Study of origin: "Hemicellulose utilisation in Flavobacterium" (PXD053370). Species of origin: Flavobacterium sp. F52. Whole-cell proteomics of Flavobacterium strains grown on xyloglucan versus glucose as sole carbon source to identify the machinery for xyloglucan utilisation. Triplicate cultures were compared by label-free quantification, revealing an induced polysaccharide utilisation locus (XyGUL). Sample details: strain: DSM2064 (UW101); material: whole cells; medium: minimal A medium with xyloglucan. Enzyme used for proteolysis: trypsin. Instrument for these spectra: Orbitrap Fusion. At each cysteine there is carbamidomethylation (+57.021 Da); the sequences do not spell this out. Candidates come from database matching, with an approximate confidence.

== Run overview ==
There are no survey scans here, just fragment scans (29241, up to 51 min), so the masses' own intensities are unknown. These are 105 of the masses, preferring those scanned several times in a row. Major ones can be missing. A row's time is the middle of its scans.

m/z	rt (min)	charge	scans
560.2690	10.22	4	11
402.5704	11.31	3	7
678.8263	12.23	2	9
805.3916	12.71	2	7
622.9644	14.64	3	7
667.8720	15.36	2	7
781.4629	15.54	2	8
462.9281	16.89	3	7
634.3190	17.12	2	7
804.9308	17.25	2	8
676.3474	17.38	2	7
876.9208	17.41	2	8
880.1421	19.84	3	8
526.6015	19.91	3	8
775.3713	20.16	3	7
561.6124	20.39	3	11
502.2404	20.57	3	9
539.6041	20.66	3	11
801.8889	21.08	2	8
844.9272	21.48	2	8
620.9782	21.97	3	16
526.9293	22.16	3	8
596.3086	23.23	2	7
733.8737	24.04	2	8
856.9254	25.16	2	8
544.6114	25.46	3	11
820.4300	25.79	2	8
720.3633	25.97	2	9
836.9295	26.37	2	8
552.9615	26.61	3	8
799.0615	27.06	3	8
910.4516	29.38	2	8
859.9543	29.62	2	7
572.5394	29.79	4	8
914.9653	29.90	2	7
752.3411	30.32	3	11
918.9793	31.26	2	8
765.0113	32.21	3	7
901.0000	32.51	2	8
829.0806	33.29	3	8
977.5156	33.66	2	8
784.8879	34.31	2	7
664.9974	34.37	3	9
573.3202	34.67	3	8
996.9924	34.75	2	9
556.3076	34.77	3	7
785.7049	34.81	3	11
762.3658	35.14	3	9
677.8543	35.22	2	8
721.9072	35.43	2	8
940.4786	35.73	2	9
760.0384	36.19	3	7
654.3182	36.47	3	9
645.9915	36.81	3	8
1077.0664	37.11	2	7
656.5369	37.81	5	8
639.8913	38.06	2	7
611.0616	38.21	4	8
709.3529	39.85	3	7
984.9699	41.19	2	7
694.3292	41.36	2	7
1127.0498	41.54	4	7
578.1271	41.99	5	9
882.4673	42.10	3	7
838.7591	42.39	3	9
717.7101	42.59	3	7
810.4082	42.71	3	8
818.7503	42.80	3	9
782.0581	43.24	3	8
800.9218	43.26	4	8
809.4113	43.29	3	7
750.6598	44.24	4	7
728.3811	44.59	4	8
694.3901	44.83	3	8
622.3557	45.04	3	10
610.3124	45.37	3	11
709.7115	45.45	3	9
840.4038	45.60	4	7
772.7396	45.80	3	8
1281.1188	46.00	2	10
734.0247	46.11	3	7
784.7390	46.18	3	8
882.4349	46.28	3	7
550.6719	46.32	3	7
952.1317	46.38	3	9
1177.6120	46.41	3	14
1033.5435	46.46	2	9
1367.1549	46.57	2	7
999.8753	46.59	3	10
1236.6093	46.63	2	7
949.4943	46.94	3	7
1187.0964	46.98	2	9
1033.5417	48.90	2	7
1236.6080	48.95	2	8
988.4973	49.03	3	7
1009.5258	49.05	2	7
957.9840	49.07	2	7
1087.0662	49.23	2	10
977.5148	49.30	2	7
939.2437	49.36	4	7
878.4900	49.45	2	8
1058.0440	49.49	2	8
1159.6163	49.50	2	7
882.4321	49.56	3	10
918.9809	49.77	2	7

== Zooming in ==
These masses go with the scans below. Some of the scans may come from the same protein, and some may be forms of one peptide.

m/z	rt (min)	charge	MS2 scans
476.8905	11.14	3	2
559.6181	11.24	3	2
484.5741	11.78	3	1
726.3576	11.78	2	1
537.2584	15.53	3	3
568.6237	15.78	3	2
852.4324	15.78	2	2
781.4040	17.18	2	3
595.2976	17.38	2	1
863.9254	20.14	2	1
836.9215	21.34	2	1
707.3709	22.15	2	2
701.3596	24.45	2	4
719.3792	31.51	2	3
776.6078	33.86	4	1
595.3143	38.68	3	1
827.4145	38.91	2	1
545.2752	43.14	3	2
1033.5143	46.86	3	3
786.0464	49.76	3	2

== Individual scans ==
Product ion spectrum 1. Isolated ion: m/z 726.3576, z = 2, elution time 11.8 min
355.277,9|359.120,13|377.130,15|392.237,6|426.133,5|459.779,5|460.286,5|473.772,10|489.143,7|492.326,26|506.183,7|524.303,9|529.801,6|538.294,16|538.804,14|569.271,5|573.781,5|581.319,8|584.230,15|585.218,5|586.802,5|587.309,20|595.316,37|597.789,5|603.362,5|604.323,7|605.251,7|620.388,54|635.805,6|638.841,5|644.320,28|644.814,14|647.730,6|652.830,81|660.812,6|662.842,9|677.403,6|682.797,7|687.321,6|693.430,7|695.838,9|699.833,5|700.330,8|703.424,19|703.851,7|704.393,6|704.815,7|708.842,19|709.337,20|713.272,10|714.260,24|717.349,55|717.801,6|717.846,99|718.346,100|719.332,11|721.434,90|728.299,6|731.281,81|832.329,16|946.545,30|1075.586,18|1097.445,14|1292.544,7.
Ion assignments: 377.130 y3+ | 731.281 y6+ | 832.329 y7+ | 1097.445 y9+ | 492.326 b4+ | 620.388 b5+ | 721.434 b6+ | 946.545 b8+ | 473.772 b8++ | 1075.586 b9+ | 538.294 b9++ | 595.316 b10++ | 652.830 b11++ | 359.120 y3-H2O+ | 489.143 y4-NH3+ | 713.272 y6-H2O+ | 714.260 y6-NH3+ | 603.362 b5-NH3+ | 703.424 b6-H2O+ | 586.802 b10-NH3++ | 644.320 b11-NH3++ | 717.349 precursor-H2O++ | 717.846 precursor-NH3++ | 584.230 int PQEND | 718.346 precursor-NH3++ M+1
Peptide call: KLLHQTPQENDE
Confidence in the match: 99%

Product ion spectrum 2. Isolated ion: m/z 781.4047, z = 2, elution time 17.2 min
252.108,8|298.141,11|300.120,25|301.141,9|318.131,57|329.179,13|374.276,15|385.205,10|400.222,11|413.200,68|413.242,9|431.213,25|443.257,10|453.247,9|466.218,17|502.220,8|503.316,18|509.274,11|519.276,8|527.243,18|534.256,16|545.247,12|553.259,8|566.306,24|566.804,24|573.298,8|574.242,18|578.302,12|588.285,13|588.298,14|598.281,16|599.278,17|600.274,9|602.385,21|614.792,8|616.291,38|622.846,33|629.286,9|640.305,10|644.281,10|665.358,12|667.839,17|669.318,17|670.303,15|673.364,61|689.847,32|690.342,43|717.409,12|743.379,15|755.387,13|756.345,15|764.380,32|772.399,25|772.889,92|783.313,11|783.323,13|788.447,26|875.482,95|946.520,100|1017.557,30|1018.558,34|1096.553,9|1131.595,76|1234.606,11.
Ion assignments: 374.276 y3+ | 503.316 y4+ | 602.385 y5+ | 717.409 y6+ | 788.447 y7+ | 875.482 y8+ | 946.520 y9+ | 1017.557 y10+ | 509.274 y10++ | 1131.595 y11+ | 566.306 y11++ | 622.846 y12++ | 673.364 y13++ | 318.131 b3+ | 431.213 b4+ | 545.247 b5+ | 616.291 b6+ | 300.120 b3-H2O+ | 413.200 b4-H2O+ | 527.243 b5-H2O+ | 598.281 b6-H2O+ | 669.318 b7-H2O+ | 670.303 b7-NH3+ | 756.345 b8-H2O+ | 588.298 a6+ | 772.399 precursor-H2O++ | 772.889 precursor-NH3++ | 329.179 int TIN | 566.804 y11++ M+1 | 1018.558 y10+ M+1
Peptide call: SETINAASADVEVKK
Confidence in the match: 99%

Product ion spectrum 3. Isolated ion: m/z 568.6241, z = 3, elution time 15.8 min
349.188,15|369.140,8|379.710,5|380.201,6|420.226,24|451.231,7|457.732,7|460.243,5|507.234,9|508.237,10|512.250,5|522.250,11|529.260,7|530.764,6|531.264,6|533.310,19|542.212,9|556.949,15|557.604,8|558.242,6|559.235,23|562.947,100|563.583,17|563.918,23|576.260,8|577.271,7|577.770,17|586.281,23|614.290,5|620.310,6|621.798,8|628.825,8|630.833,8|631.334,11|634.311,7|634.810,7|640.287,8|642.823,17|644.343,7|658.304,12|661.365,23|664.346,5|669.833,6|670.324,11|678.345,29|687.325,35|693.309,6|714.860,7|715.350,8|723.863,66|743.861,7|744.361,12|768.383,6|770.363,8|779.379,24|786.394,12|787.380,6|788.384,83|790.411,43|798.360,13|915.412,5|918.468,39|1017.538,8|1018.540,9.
Ion assignments: 349.188 y3+ | 420.226 y4+ | 533.310 y5+ | 661.365 y6+ | 790.411 y7+ | 918.468 y8+ | 1017.538 y9+ | 630.833 y11++ | 723.863 y13++ | 788.384 y14++ | 559.235 b5+ | 687.325 b6+ | 786.394 b7+ | 457.732 b8++ | 522.250 b9++ | 586.281 b10++ | 642.823 b11++ | 678.345 b12++ | 743.861 b13++ | 779.379 b14++ | 644.343 y6-NH3+ | 714.860 y13-H2O++ | 715.350 y13-NH3++ | 542.212 b5-NH3+ | 768.383 b7-H2O+ | 577.271 b10-H2O++ | 577.770 b10-NH3++ | 634.311 b11-NH3++ | 669.833 b12-NH3++ | 562.947 precursor-NH3+++ | 631.334 y11++ M+1 | 634.810 b11-NH3++ M+1 | 744.361 b13++ M+1 | 1018.540 y9+ M+1
Peptide call: KEGEDKVQEQIAMAK
Confidence in the match: 99%

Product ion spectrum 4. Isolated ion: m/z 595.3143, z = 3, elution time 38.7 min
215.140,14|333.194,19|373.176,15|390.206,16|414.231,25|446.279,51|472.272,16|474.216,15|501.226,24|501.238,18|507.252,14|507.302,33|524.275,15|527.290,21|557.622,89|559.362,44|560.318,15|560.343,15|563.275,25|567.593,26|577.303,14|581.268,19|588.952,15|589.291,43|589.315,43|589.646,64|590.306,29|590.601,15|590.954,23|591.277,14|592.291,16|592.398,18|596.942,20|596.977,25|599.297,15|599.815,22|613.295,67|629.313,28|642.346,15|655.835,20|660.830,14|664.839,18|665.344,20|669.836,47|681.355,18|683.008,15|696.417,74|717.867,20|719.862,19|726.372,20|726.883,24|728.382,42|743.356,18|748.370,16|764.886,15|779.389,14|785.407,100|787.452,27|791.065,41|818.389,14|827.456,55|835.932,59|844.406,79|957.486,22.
Ion assignments: 333.194 y2+ | 446.279 y3+ | 559.362 y4+ | 696.417 y5+ | 827.456 y6+ | 414.231 y6++ | 599.815 y9++ | 728.382 y11++ | 785.407 y12++ | 835.932 y13++ | 557.622 y13+++ | 215.140 b2+ | 844.406 b7+ | 957.486 b8+ | 613.295 b10++ | 669.836 b11++ | 726.372 b12++ | 655.835 y10-NH3++ | 719.862 y11-NH3++ | 660.830 b11-H2O++ | 717.867 b12-NH3++ | 589.315 precursor-H2O+++ | 589.646 precursor-NH3+++ | 501.226 int NKEE
Peptide call: LTNKEEEIMHILWK
Confidence in the match: 99%

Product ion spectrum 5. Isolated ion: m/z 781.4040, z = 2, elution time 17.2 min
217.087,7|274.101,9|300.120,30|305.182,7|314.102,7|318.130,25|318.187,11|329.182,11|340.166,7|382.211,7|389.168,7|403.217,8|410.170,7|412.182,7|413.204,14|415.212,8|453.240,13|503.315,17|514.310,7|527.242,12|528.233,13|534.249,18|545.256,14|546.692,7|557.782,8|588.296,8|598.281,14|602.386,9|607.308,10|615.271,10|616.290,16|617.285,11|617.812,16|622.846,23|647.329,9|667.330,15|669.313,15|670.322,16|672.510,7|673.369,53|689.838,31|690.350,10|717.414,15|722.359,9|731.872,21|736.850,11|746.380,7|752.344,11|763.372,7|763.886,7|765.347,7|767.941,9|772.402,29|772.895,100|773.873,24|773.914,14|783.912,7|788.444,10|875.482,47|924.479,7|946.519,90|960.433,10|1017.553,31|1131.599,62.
Same precursor as scan 2 and at about the same time. The peaks in common include scan 2's y6+, y7+, y8+, y9+, y10+, y11+, y12++ and y13++.
Ion assignments: 503.315 y4+ | 602.386 y5+ | 717.414 y6+ | 788.444 y7+ | 875.482 y8+ | 946.519 y9+ | 1017.553 y10+ | 1131.599 y11+ | 622.846 y12++ | 673.369 y13++ | 318.130 b3+ | 545.256 b5+ | 616.290 b6+ | 960.433 b10+ | 557.782 y11-NH3++ | 300.120 b3-H2O+ | 413.204 b4-H2O+ | 527.242 b5-H2O+ | 528.233 b5-NH3+ | 598.281 b6-H2O+ | 669.313 b7-H2O+ | 588.296 a6+ | 772.402 precursor-H2O++ | 772.895 precursor-NH3++ | 274.101 int SAD | 329.182 int TIN
Peptide call: SETINAASADVEVKK
Confidence in the match: 99%

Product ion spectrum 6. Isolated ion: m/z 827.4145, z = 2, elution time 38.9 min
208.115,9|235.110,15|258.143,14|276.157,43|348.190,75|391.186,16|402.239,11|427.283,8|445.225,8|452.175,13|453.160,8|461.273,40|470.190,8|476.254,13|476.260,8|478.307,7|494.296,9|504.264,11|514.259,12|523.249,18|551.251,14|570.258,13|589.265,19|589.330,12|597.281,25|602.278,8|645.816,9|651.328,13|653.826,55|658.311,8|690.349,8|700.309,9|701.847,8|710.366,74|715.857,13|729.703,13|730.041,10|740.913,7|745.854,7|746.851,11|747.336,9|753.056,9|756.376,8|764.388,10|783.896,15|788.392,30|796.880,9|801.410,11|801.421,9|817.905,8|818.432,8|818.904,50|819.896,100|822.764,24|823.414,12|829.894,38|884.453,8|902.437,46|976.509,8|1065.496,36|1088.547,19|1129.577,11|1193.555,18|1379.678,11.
Ion assignments: 276.157 y2+ | 391.186 y3+ | 504.264 y4+ | 651.328 y5+ | 788.392 y6+ | 902.437 y7+ | 1065.496 y8+ | 1193.555 y9+ | 597.281 y9++ | 653.826 y10++ | 710.366 y11++ | 783.896 y12++ | 235.110 b2+ | 348.190 b3+ | 461.273 b4+ | 589.330 b5+ | 258.143 y2-H2O+ | 701.847 y11-NH3++ | 745.854 b12-NH3++ | 818.904 precursor-NH3++
Peptide call: SFLLQYNHFLDEK
Confidence in the match: 99%

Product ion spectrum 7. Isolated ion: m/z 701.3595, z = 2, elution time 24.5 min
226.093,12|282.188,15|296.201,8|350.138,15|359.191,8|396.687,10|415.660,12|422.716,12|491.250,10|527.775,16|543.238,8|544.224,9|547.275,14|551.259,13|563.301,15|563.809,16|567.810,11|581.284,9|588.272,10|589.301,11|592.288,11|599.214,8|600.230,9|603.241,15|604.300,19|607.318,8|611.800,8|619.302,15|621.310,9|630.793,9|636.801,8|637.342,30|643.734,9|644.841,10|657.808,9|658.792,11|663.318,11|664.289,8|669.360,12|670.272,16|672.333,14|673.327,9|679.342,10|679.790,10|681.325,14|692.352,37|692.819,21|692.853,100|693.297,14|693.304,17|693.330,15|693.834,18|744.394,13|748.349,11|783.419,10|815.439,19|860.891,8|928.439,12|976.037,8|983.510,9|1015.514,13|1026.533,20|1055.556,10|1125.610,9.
Ion assignments: 783.419 y6+ | 1026.533 y8+ | 1125.610 y9+ | 563.301 y9++ | 619.302 b5+ | 748.349 b6+ | 637.342 y5-NH3+ | 422.716 b7-NH3++ | 551.259 b9-NH3++ | 692.352 precursor-H2O++ | 692.853 precursor-NH3++
Peptide call: EFVDKELWAHK
Confidence in the match: 90%

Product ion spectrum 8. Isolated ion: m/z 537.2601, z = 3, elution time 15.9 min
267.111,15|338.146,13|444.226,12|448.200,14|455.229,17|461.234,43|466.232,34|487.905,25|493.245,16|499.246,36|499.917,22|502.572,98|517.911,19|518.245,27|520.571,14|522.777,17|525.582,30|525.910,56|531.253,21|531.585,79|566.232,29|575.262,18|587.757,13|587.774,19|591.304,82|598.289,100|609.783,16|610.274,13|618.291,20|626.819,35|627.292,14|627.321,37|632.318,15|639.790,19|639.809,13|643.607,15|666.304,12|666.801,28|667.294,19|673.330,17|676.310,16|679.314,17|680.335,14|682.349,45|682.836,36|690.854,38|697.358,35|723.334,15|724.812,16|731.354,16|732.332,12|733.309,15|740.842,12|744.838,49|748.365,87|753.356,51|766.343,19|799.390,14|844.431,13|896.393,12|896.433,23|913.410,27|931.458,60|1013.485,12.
Ion assignments: 461.234 y4+ | 598.289 y5+ | 697.358 y6+ | 844.431 y7+ | 931.458 y8+ | 466.232 y8++ | 522.777 y9++ | 591.304 y10++ | 626.819 y11++ | 690.854 y12++ | 748.365 y13++ | 499.246 y13+++ | 566.232 b5+ | 679.314 b6+ | 766.343 b7+ | 913.410 b8+ | 575.262 b10++ | 639.790 b11++ | 732.332 b13++ | 680.335 y6-NH3+ | 682.349 y12-NH3++ | 896.393 b8-NH3+ | 448.200 b8-H2O++ | 666.304 b12-H2O++ | 666.801 b12-NH3++ | 723.334 b13-H2O++ | 531.253 precursor-H2O+++ | 531.585 precursor-NH3+++ | 338.146 int HEA | 627.321 y11++ M+1
Peptide call: NDQAHISFVHEANK
Confidence in the match: 99%

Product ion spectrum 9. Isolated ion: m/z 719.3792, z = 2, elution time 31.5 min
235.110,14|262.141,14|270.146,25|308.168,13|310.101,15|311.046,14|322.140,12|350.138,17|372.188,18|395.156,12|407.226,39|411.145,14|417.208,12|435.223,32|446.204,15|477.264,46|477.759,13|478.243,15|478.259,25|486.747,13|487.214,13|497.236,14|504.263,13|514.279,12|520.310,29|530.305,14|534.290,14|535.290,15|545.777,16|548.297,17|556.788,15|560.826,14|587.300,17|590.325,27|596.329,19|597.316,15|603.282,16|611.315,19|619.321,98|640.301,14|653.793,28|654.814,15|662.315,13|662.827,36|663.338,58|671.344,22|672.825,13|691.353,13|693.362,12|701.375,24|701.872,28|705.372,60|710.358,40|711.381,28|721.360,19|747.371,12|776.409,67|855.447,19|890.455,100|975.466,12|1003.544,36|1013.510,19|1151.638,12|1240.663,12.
Ion assignments: 262.141 y2+ | 477.264 y4+ | 705.372 y6+ | 776.409 y7+ | 890.455 y8+ | 1003.544 y9+ | 619.321 y11++ | 662.827 y12++ | 435.223 b4+ | 548.297 b5+ | 270.146 b3-H2O+ | 417.208 b4-H2O+ | 530.305 b5-H2O+ | 407.226 a4+ | 520.310 a5+ | 322.140 int SSF
Peptide call: LSSFLNALDSKDK
Confidence in the match: 99%

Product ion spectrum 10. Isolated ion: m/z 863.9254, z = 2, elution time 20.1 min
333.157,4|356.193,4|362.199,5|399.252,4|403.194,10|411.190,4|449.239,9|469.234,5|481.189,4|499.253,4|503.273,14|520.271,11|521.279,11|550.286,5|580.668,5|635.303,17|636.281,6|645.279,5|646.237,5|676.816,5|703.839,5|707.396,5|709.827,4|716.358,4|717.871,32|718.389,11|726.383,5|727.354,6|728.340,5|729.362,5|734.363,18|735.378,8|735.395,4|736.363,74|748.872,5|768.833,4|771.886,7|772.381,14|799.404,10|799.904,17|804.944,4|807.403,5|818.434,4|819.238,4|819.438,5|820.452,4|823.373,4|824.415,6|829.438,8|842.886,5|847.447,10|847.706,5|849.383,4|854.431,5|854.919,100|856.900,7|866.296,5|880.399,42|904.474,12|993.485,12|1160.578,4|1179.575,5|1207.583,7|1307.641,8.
Ion assignments: 362.199 y3+ | 449.239 y4+ | 550.286 y5+ | 823.373 y8+ | 880.399 y9+ | 993.485 y10+ | 1207.583 y12+ | 717.871 y14++ | 799.404 y15++ | 520.271 b4+ | 635.303 b5+ | 734.363 b6+ | 847.447 b7+ | 904.474 b8+ | 403.194 b3-H2O+ | 716.358 b6-H2O+ | 829.438 b7-H2O+ | 854.919 precursor-H2O++ | 799.904 y15++ M+1
Peptide call: EYKVDVIGGDTTSSQK
Confidence in the match: 99%

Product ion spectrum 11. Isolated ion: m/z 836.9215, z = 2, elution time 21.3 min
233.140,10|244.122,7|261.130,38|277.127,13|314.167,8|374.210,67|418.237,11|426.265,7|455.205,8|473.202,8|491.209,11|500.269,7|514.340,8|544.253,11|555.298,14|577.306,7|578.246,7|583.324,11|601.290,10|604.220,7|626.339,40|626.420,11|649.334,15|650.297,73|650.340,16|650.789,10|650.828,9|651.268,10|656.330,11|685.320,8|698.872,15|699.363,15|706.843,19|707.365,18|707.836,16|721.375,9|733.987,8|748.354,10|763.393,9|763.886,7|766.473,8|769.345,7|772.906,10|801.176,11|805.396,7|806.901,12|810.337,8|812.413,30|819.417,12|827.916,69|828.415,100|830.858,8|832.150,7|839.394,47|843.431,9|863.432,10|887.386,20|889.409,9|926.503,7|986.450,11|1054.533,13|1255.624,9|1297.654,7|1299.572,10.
Relative to scan 7, the neutral mass is about 271.12 Da heavier. Recurring here: that scan's b6+. Moved by the same mass, divided by the ion's charge: scan 7's y6+ to 1054.533 (y8+ here), y8+ to 1297.654 (y10+ here), y9++ to 698.872 (y11++ here).
Ion assignments: 418.237 y3+ | 555.298 y4+ | 626.339 y5+ | 812.413 y6+ | 1054.533 y8+ | 1297.654 y10+ | 649.334 y10++ | 698.872 y11++ | 491.209 b4+ | 748.354 b6+ | 1255.624 b10+ | 763.393 y12-H2O++ | 763.886 y12-NH3++ | 473.202 b4-H2O+ | 601.290 b5-H2O+ | 843.431 b7-H2O+ | 827.916 precursor-H2O++ | 828.415 precursor-NH3++
Peptide call: EFVDKELWAHKDR
Confidence in the match: 99%

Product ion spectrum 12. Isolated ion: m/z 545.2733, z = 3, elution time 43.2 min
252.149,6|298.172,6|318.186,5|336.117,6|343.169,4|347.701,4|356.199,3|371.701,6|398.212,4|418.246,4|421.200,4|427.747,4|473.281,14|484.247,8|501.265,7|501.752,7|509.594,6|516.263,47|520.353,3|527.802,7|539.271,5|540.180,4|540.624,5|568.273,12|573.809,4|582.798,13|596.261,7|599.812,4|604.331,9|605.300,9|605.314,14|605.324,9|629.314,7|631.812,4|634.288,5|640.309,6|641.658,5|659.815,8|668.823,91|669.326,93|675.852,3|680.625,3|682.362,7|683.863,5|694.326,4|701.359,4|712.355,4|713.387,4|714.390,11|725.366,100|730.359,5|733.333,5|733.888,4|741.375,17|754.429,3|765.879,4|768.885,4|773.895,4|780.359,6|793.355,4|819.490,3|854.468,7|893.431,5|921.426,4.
Ion assignments: 473.281 y4+ | 604.331 y5+ | 741.375 y6+ | 854.468 y7+ | 501.265 y8++ | 582.798 y9++ | 640.309 y10++ | 668.823 y11++ | 725.366 y12++ | 773.895 y13++ | 516.263 y13+++ | 298.172 b3+ | 780.359 b7+ | 893.431 b8+ | 730.359 b13++ | 343.169 y3-NH3+ | 631.812 y10-NH3++ | 659.815 y11-H2O++ | 539.271 precursor-H2O+++ | 336.117 int GDY | 669.326 y11++ M+1
Peptide call: SPIGDYFLHMLNAR
Confidence in the match: 99%

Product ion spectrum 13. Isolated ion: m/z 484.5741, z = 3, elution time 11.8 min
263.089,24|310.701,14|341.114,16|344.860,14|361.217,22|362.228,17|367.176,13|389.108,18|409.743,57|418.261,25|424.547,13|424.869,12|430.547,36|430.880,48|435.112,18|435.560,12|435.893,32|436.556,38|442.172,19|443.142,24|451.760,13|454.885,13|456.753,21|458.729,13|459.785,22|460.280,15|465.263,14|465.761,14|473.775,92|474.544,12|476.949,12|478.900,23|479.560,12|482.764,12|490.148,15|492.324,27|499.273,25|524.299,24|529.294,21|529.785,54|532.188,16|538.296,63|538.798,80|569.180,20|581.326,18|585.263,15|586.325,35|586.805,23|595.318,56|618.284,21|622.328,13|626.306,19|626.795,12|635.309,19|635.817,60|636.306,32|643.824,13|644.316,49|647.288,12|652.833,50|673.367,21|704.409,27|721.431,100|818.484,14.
Same neutral mass as scan 1, in a different charge state and at about the same time. Shared peaks include scan 1's b4+, b6+, b8++, b9++, b10++ and b11++.
Ion assignments: 263.089 y2+ | 492.324 b4+ | 310.701 b5++ | 721.431 b6+ | 361.217 b6++ | 818.484 b7+ | 409.743 b7++ | 473.775 b8++ | 538.296 b9++ | 595.318 b10++ | 652.833 b11++ | 704.409 b6-NH3+ | 465.263 b8-NH3++ | 529.294 b9-H2O++ | 529.785 b9-NH3++ | 586.325 b10-H2O++ | 586.805 b10-NH3++ | 643.824 b11-H2O++ | 644.316 b11-NH3++ | 478.900 precursor-NH3+++ | 465.761 b8-NH3++ M+1 | 538.798 b9++ M+1
Peptide call: KLLHQTPQENDE
Confidence in the match: 99%

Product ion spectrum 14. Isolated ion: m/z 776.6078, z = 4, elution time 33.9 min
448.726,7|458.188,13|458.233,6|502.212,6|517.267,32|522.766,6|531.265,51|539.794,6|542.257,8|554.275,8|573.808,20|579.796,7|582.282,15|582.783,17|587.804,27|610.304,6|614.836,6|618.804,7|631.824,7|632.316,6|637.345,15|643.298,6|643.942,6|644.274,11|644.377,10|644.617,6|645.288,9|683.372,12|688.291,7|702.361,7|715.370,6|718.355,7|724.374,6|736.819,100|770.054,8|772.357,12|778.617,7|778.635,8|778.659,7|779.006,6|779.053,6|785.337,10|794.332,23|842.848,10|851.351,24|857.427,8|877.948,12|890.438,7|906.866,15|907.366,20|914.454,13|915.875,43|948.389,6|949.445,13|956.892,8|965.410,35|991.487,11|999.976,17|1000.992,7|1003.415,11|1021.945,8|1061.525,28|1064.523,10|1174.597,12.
Ion assignments: 542.257 y4+ | 785.337 y6+ | 1003.415 y8+ | 502.212 y8++ | 688.291 y12++ | 736.819 y13++ | 794.332 y14++ | 851.351 y15++ | 915.875 y16++ | 965.410 y17++ | 643.942 y17+++ | 1021.945 y18++ | 643.298 b6+ | 857.427 b8+ | 914.454 b9+ | 1061.525 b10+ | 531.265 b10++ | 1174.597 b11+ | 587.804 b11++ | 637.345 b12++ | 842.848 y15-NH3++ | 906.866 y16-H2O++ | 907.366 y16-NH3++ | 956.892 y17-NH3++ | 448.726 b9-H2O++ | 772.357 precursor-NH3++++ | 458.188 int VEND | 644.274 y17+++ M+1
Peptide call: IGDDKNITGFIVENDPSN(deam)GISMNEEEHK
Confidence in the match: 80%

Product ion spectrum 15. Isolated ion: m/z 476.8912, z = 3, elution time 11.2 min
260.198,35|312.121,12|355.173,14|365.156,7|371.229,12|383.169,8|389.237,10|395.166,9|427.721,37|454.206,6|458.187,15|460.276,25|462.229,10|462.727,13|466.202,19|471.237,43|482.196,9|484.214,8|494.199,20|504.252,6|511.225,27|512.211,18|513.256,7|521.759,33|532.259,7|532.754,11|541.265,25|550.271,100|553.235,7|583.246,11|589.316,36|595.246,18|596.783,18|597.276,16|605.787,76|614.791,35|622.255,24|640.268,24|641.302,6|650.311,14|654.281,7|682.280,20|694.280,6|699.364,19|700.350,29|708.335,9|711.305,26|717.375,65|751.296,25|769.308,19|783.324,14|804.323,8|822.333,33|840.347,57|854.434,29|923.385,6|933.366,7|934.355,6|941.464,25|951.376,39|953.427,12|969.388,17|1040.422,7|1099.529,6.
Ion assignments: 260.198 y2+ | 389.237 y3+ | 460.276 y4+ | 589.316 y5+ | 717.375 y6+ | 854.434 y7+ | 427.721 y7++ | 941.464 y8+ | 471.237 y8++ | 521.759 y9++ | 1099.529 y10+ | 550.271 y10++ | 614.791 y11++ | 650.311 y12++ | 840.347 b8+ | 969.388 b9+ | 1040.422 b10+ | 371.229 y3-H2O+ | 699.364 y6-H2O+ | 700.350 y6-NH3+ | 462.229 y8-H2O++ | 462.727 y8-NH3++ | 541.265 y10-H2O++ | 605.787 y11-H2O++ | 641.302 y12-H2O++ | 312.121 b3-H2O+ | 694.280 b7-H2O+ | 822.333 b8-H2O+ | 951.376 b9-H2O+ | 395.166 int HQE | 454.206 int TSHQ | 458.187 int QEAE | 466.202 int HQEA | 482.196 int SHQE
Peptide call: EAEGTSHQEAELK
Confidence in the match: 99%

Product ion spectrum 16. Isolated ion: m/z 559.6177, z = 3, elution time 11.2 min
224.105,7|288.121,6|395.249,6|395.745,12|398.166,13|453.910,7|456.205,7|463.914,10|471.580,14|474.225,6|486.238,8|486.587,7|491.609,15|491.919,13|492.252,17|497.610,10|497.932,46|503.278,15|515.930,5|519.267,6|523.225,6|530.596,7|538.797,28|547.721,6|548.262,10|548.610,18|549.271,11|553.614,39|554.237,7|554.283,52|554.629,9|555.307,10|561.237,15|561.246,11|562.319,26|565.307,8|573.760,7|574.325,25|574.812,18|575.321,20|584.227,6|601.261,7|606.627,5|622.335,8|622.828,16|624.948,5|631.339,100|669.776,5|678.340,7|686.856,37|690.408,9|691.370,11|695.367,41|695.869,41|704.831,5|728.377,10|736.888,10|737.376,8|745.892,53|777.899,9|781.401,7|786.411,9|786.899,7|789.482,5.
Ion assignments: 562.319 y5+ | 690.408 y6+ | 789.482 y7+ | 395.249 y7++ | 503.278 y9++ | 538.797 y10++ | 574.325 y11++ | 631.339 y12++ | 695.367 y13++ | 463.914 y13+++ | 745.892 y14++ | 781.401 y15++ | 288.121 b3+ | 601.261 b6+ | 565.307 y11-H2O++ | 622.335 y12-H2O++ | 622.828 y12-NH3++ | 686.856 y13-NH3++ | 736.888 y14-H2O++ | 737.376 y14-NH3++ | 398.166 b4-H2O+ | 584.227 b6-NH3+ | 549.271 b11-H2O++ | 553.614 precursor-H2O+++ | 695.869 y13++ M+1
Peptide call: DATQNAATDVKDATKK
Confidence in the match: 99%

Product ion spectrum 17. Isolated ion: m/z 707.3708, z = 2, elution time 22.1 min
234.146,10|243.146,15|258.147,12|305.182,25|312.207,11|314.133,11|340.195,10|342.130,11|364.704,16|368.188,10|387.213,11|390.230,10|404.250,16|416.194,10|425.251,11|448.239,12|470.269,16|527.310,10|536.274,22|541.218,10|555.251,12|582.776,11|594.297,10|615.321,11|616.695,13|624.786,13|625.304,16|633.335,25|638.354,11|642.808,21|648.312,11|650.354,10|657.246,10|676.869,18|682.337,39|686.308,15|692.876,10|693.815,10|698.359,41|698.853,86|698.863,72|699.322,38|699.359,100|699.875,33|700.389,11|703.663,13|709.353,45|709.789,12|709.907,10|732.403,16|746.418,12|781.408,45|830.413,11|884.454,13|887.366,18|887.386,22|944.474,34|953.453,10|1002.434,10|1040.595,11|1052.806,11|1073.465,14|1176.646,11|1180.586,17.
Ion assignments: 234.146 y2+ | 305.182 y3+ | 404.250 y4+ | 682.337 y6+ | 781.408 y7+ | 944.474 y8+ | 243.146 b2+ | 470.269 b4+ | 633.335 b5+ | 732.403 b6+ | 448.239 b7++ | 1180.586 b10+ | 615.321 b5-H2O+ | 625.304 b11-H2O++ | 698.359 precursor-H2O++ | 698.863 precursor-NH3++ | 258.147 int VAS | 699.359 precursor-NH3++ M+1
Peptide call: KNNLYVYDVASK
Confidence in the match: 99%

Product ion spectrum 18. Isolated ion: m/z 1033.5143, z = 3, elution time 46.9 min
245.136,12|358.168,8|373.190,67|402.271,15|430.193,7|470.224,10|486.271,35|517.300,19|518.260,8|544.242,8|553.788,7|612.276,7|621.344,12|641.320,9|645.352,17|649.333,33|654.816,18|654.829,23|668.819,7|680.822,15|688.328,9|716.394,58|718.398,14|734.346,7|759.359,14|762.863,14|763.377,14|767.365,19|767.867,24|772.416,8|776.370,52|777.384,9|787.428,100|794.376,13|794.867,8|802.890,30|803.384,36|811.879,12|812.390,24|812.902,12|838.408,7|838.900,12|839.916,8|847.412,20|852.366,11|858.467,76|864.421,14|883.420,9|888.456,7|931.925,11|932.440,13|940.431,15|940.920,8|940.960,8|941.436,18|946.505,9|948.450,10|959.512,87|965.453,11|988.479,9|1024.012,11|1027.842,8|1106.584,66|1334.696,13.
Ion assignments: 402.271 y4+ | 517.300 y5+ | 645.352 y6+ | 716.394 y7+ | 787.428 y8+ | 858.467 y9+ | 959.512 y10+ | 1106.584 y11+ | 553.788 y11++ | 1334.696 y13+ | 373.190 b3+ | 486.271 b4+ | 649.333 b5+ | 763.377 b6+ | 864.421 b7+ | 847.412 b7-NH3+ | 948.450 b8-NH3+ | 621.344 a5+ | 1027.842 precursor-NH3+++
Peptide call: MIQIYNTTEEINTAAADLFTAAAQDAIAK
Confidence in the match: 99%

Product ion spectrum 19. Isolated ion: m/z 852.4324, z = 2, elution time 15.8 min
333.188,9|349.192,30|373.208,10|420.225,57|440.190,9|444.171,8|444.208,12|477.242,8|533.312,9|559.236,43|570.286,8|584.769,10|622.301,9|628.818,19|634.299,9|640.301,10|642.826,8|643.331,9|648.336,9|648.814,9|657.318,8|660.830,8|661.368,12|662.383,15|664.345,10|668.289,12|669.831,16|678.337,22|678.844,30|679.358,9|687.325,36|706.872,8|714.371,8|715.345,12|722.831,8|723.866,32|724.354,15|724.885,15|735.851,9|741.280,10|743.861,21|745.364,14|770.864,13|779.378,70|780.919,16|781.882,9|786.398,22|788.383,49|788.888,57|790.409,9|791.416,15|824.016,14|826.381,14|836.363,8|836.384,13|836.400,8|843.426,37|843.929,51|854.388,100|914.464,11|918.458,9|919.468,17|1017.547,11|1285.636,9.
The same neutral mass as scan 3, at another charge and at about the same time. Recurring here: scan 3's y4+, y5+, y6+, y7+, y8+, y9+, y13++ and y14++.
Ion assignments: 349.192 y3+ | 420.225 y4+ | 533.312 y5+ | 661.368 y6+ | 790.409 y7+ | 918.458 y8+ | 1017.547 y9+ | 723.866 y13++ | 788.383 y14++ | 444.208 b4+ | 559.236 b5+ | 687.325 b6+ | 786.398 b7+ | 914.464 b8+ | 642.826 b11++ | 678.337 b12++ | 743.861 b13++ | 779.378 b14++ | 715.345 y13-NH3++ | 669.831 b12-NH3++ | 770.864 b14-NH3++ | 843.426 precursor-H2O++ | 843.929 precursor-NH3++ | 643.331 b11++ M+1 | 678.844 b12++ M+1 | 788.888 y14++ M+1
Peptide call: KEGEDKVQEQIAMAK
Confidence in the match: 99%

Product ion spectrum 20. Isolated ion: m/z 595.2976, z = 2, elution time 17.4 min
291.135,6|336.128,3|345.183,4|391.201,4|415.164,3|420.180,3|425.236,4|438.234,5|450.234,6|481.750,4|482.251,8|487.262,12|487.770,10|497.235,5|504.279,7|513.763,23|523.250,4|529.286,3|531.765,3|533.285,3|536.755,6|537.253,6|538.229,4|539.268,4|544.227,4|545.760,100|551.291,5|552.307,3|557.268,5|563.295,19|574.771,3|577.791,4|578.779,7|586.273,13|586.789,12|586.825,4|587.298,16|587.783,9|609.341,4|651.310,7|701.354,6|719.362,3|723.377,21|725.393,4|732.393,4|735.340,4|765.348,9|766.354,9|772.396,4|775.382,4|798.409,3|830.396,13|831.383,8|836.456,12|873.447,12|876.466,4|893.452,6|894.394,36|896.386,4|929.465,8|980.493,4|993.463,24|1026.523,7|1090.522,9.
Ion assignments: 504.279 y4+ | 651.310 y5+ | 765.348 y6+ | 894.394 y7+ | 993.463 y8+ | 497.235 y8++ | 1090.522 y9+ | 545.760 y9++ | 425.236 b4+ | 701.354 y6-CH4SO+ | 830.396 y7-CH4SO+ | 929.465 y8-CH4SO+ | 1026.523 y9-CH4SO+ | 513.763 y9-CH4SO++ | 536.755 y9-H2O++ | 537.253 y9-NH3++ | 563.295 precursor-CH4SO++ | 586.789 precursor-NH3++
Peptide call: VPVENM(ox)LSER
Confidence in the match: 99%

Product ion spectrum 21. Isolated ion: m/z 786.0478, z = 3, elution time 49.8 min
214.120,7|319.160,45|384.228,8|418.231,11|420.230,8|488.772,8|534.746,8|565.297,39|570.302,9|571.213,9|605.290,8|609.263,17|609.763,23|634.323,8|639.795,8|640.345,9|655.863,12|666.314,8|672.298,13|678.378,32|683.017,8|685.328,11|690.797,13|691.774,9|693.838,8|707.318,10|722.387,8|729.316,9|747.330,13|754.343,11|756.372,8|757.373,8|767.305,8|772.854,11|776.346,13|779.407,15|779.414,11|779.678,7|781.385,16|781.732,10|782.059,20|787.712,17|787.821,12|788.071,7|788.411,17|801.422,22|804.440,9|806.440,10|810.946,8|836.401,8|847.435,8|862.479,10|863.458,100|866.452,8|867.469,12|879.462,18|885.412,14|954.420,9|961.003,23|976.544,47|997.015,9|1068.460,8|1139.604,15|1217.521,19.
Ion assignments: nothing assigned
Peptide call: no confident match

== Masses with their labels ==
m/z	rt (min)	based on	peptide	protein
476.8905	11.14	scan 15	EAEGTSHQEAELK	fadE
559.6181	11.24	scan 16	DATQNAATDVKDATKK	-
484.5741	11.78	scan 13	KLLHQTPQENDE	-
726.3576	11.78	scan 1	KLLHQTPQENDE	-
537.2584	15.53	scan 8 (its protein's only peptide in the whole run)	NDQAHISFVHEANK	40-residue YVTN beta-propeller repeat protein (A0A444VU08) (rests on one peptide)
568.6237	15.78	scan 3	KEGEDKVQEQIAMAK	fadE
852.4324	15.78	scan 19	KEGEDKVQEQIAMAK	fadE
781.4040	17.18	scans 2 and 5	SETINAASADVEVKK	-
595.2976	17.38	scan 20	VPVENM(ox)LSER	fadE
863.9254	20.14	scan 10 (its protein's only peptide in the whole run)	EYKVDVIGGDTTSSQK	thiL (rests on one peptide)
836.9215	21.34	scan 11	EFVDKELWAHKDR	fadE
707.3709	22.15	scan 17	KNNLYVYDVASK	-
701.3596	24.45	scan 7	EFVDKELWAHK	fadE
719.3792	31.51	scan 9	LSSFLNALDSKDK	-
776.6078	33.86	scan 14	IGDDKNITGFIVENDPSN(deam)GISMNEEEHK (uncertain)	fadE, if the peptide is right
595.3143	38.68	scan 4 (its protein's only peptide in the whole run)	LTNKEEEIMHILWK	Penicillinase repressor (A0AAC9GJR3) (rests on one peptide)
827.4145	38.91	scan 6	SFLLQYNHFLDEK	-
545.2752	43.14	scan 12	SPIGDYFLHMLNAR	-
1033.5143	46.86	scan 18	MIQIYNTTEEINTAAADLFTAAAQDAIAK	-
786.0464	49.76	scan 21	unknown	-

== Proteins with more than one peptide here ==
- Scans 3, 7, 11, 15, 19 and 20: 5 peptides of Acyl-CoA dehydrogenase (fadE, A0AAC9D1A2, Flavobacterium anhuiense). These scans cover residues 44-56, 246-255, 341-353 and 522-536 of its 601 residues. Scan 14 may belong here too.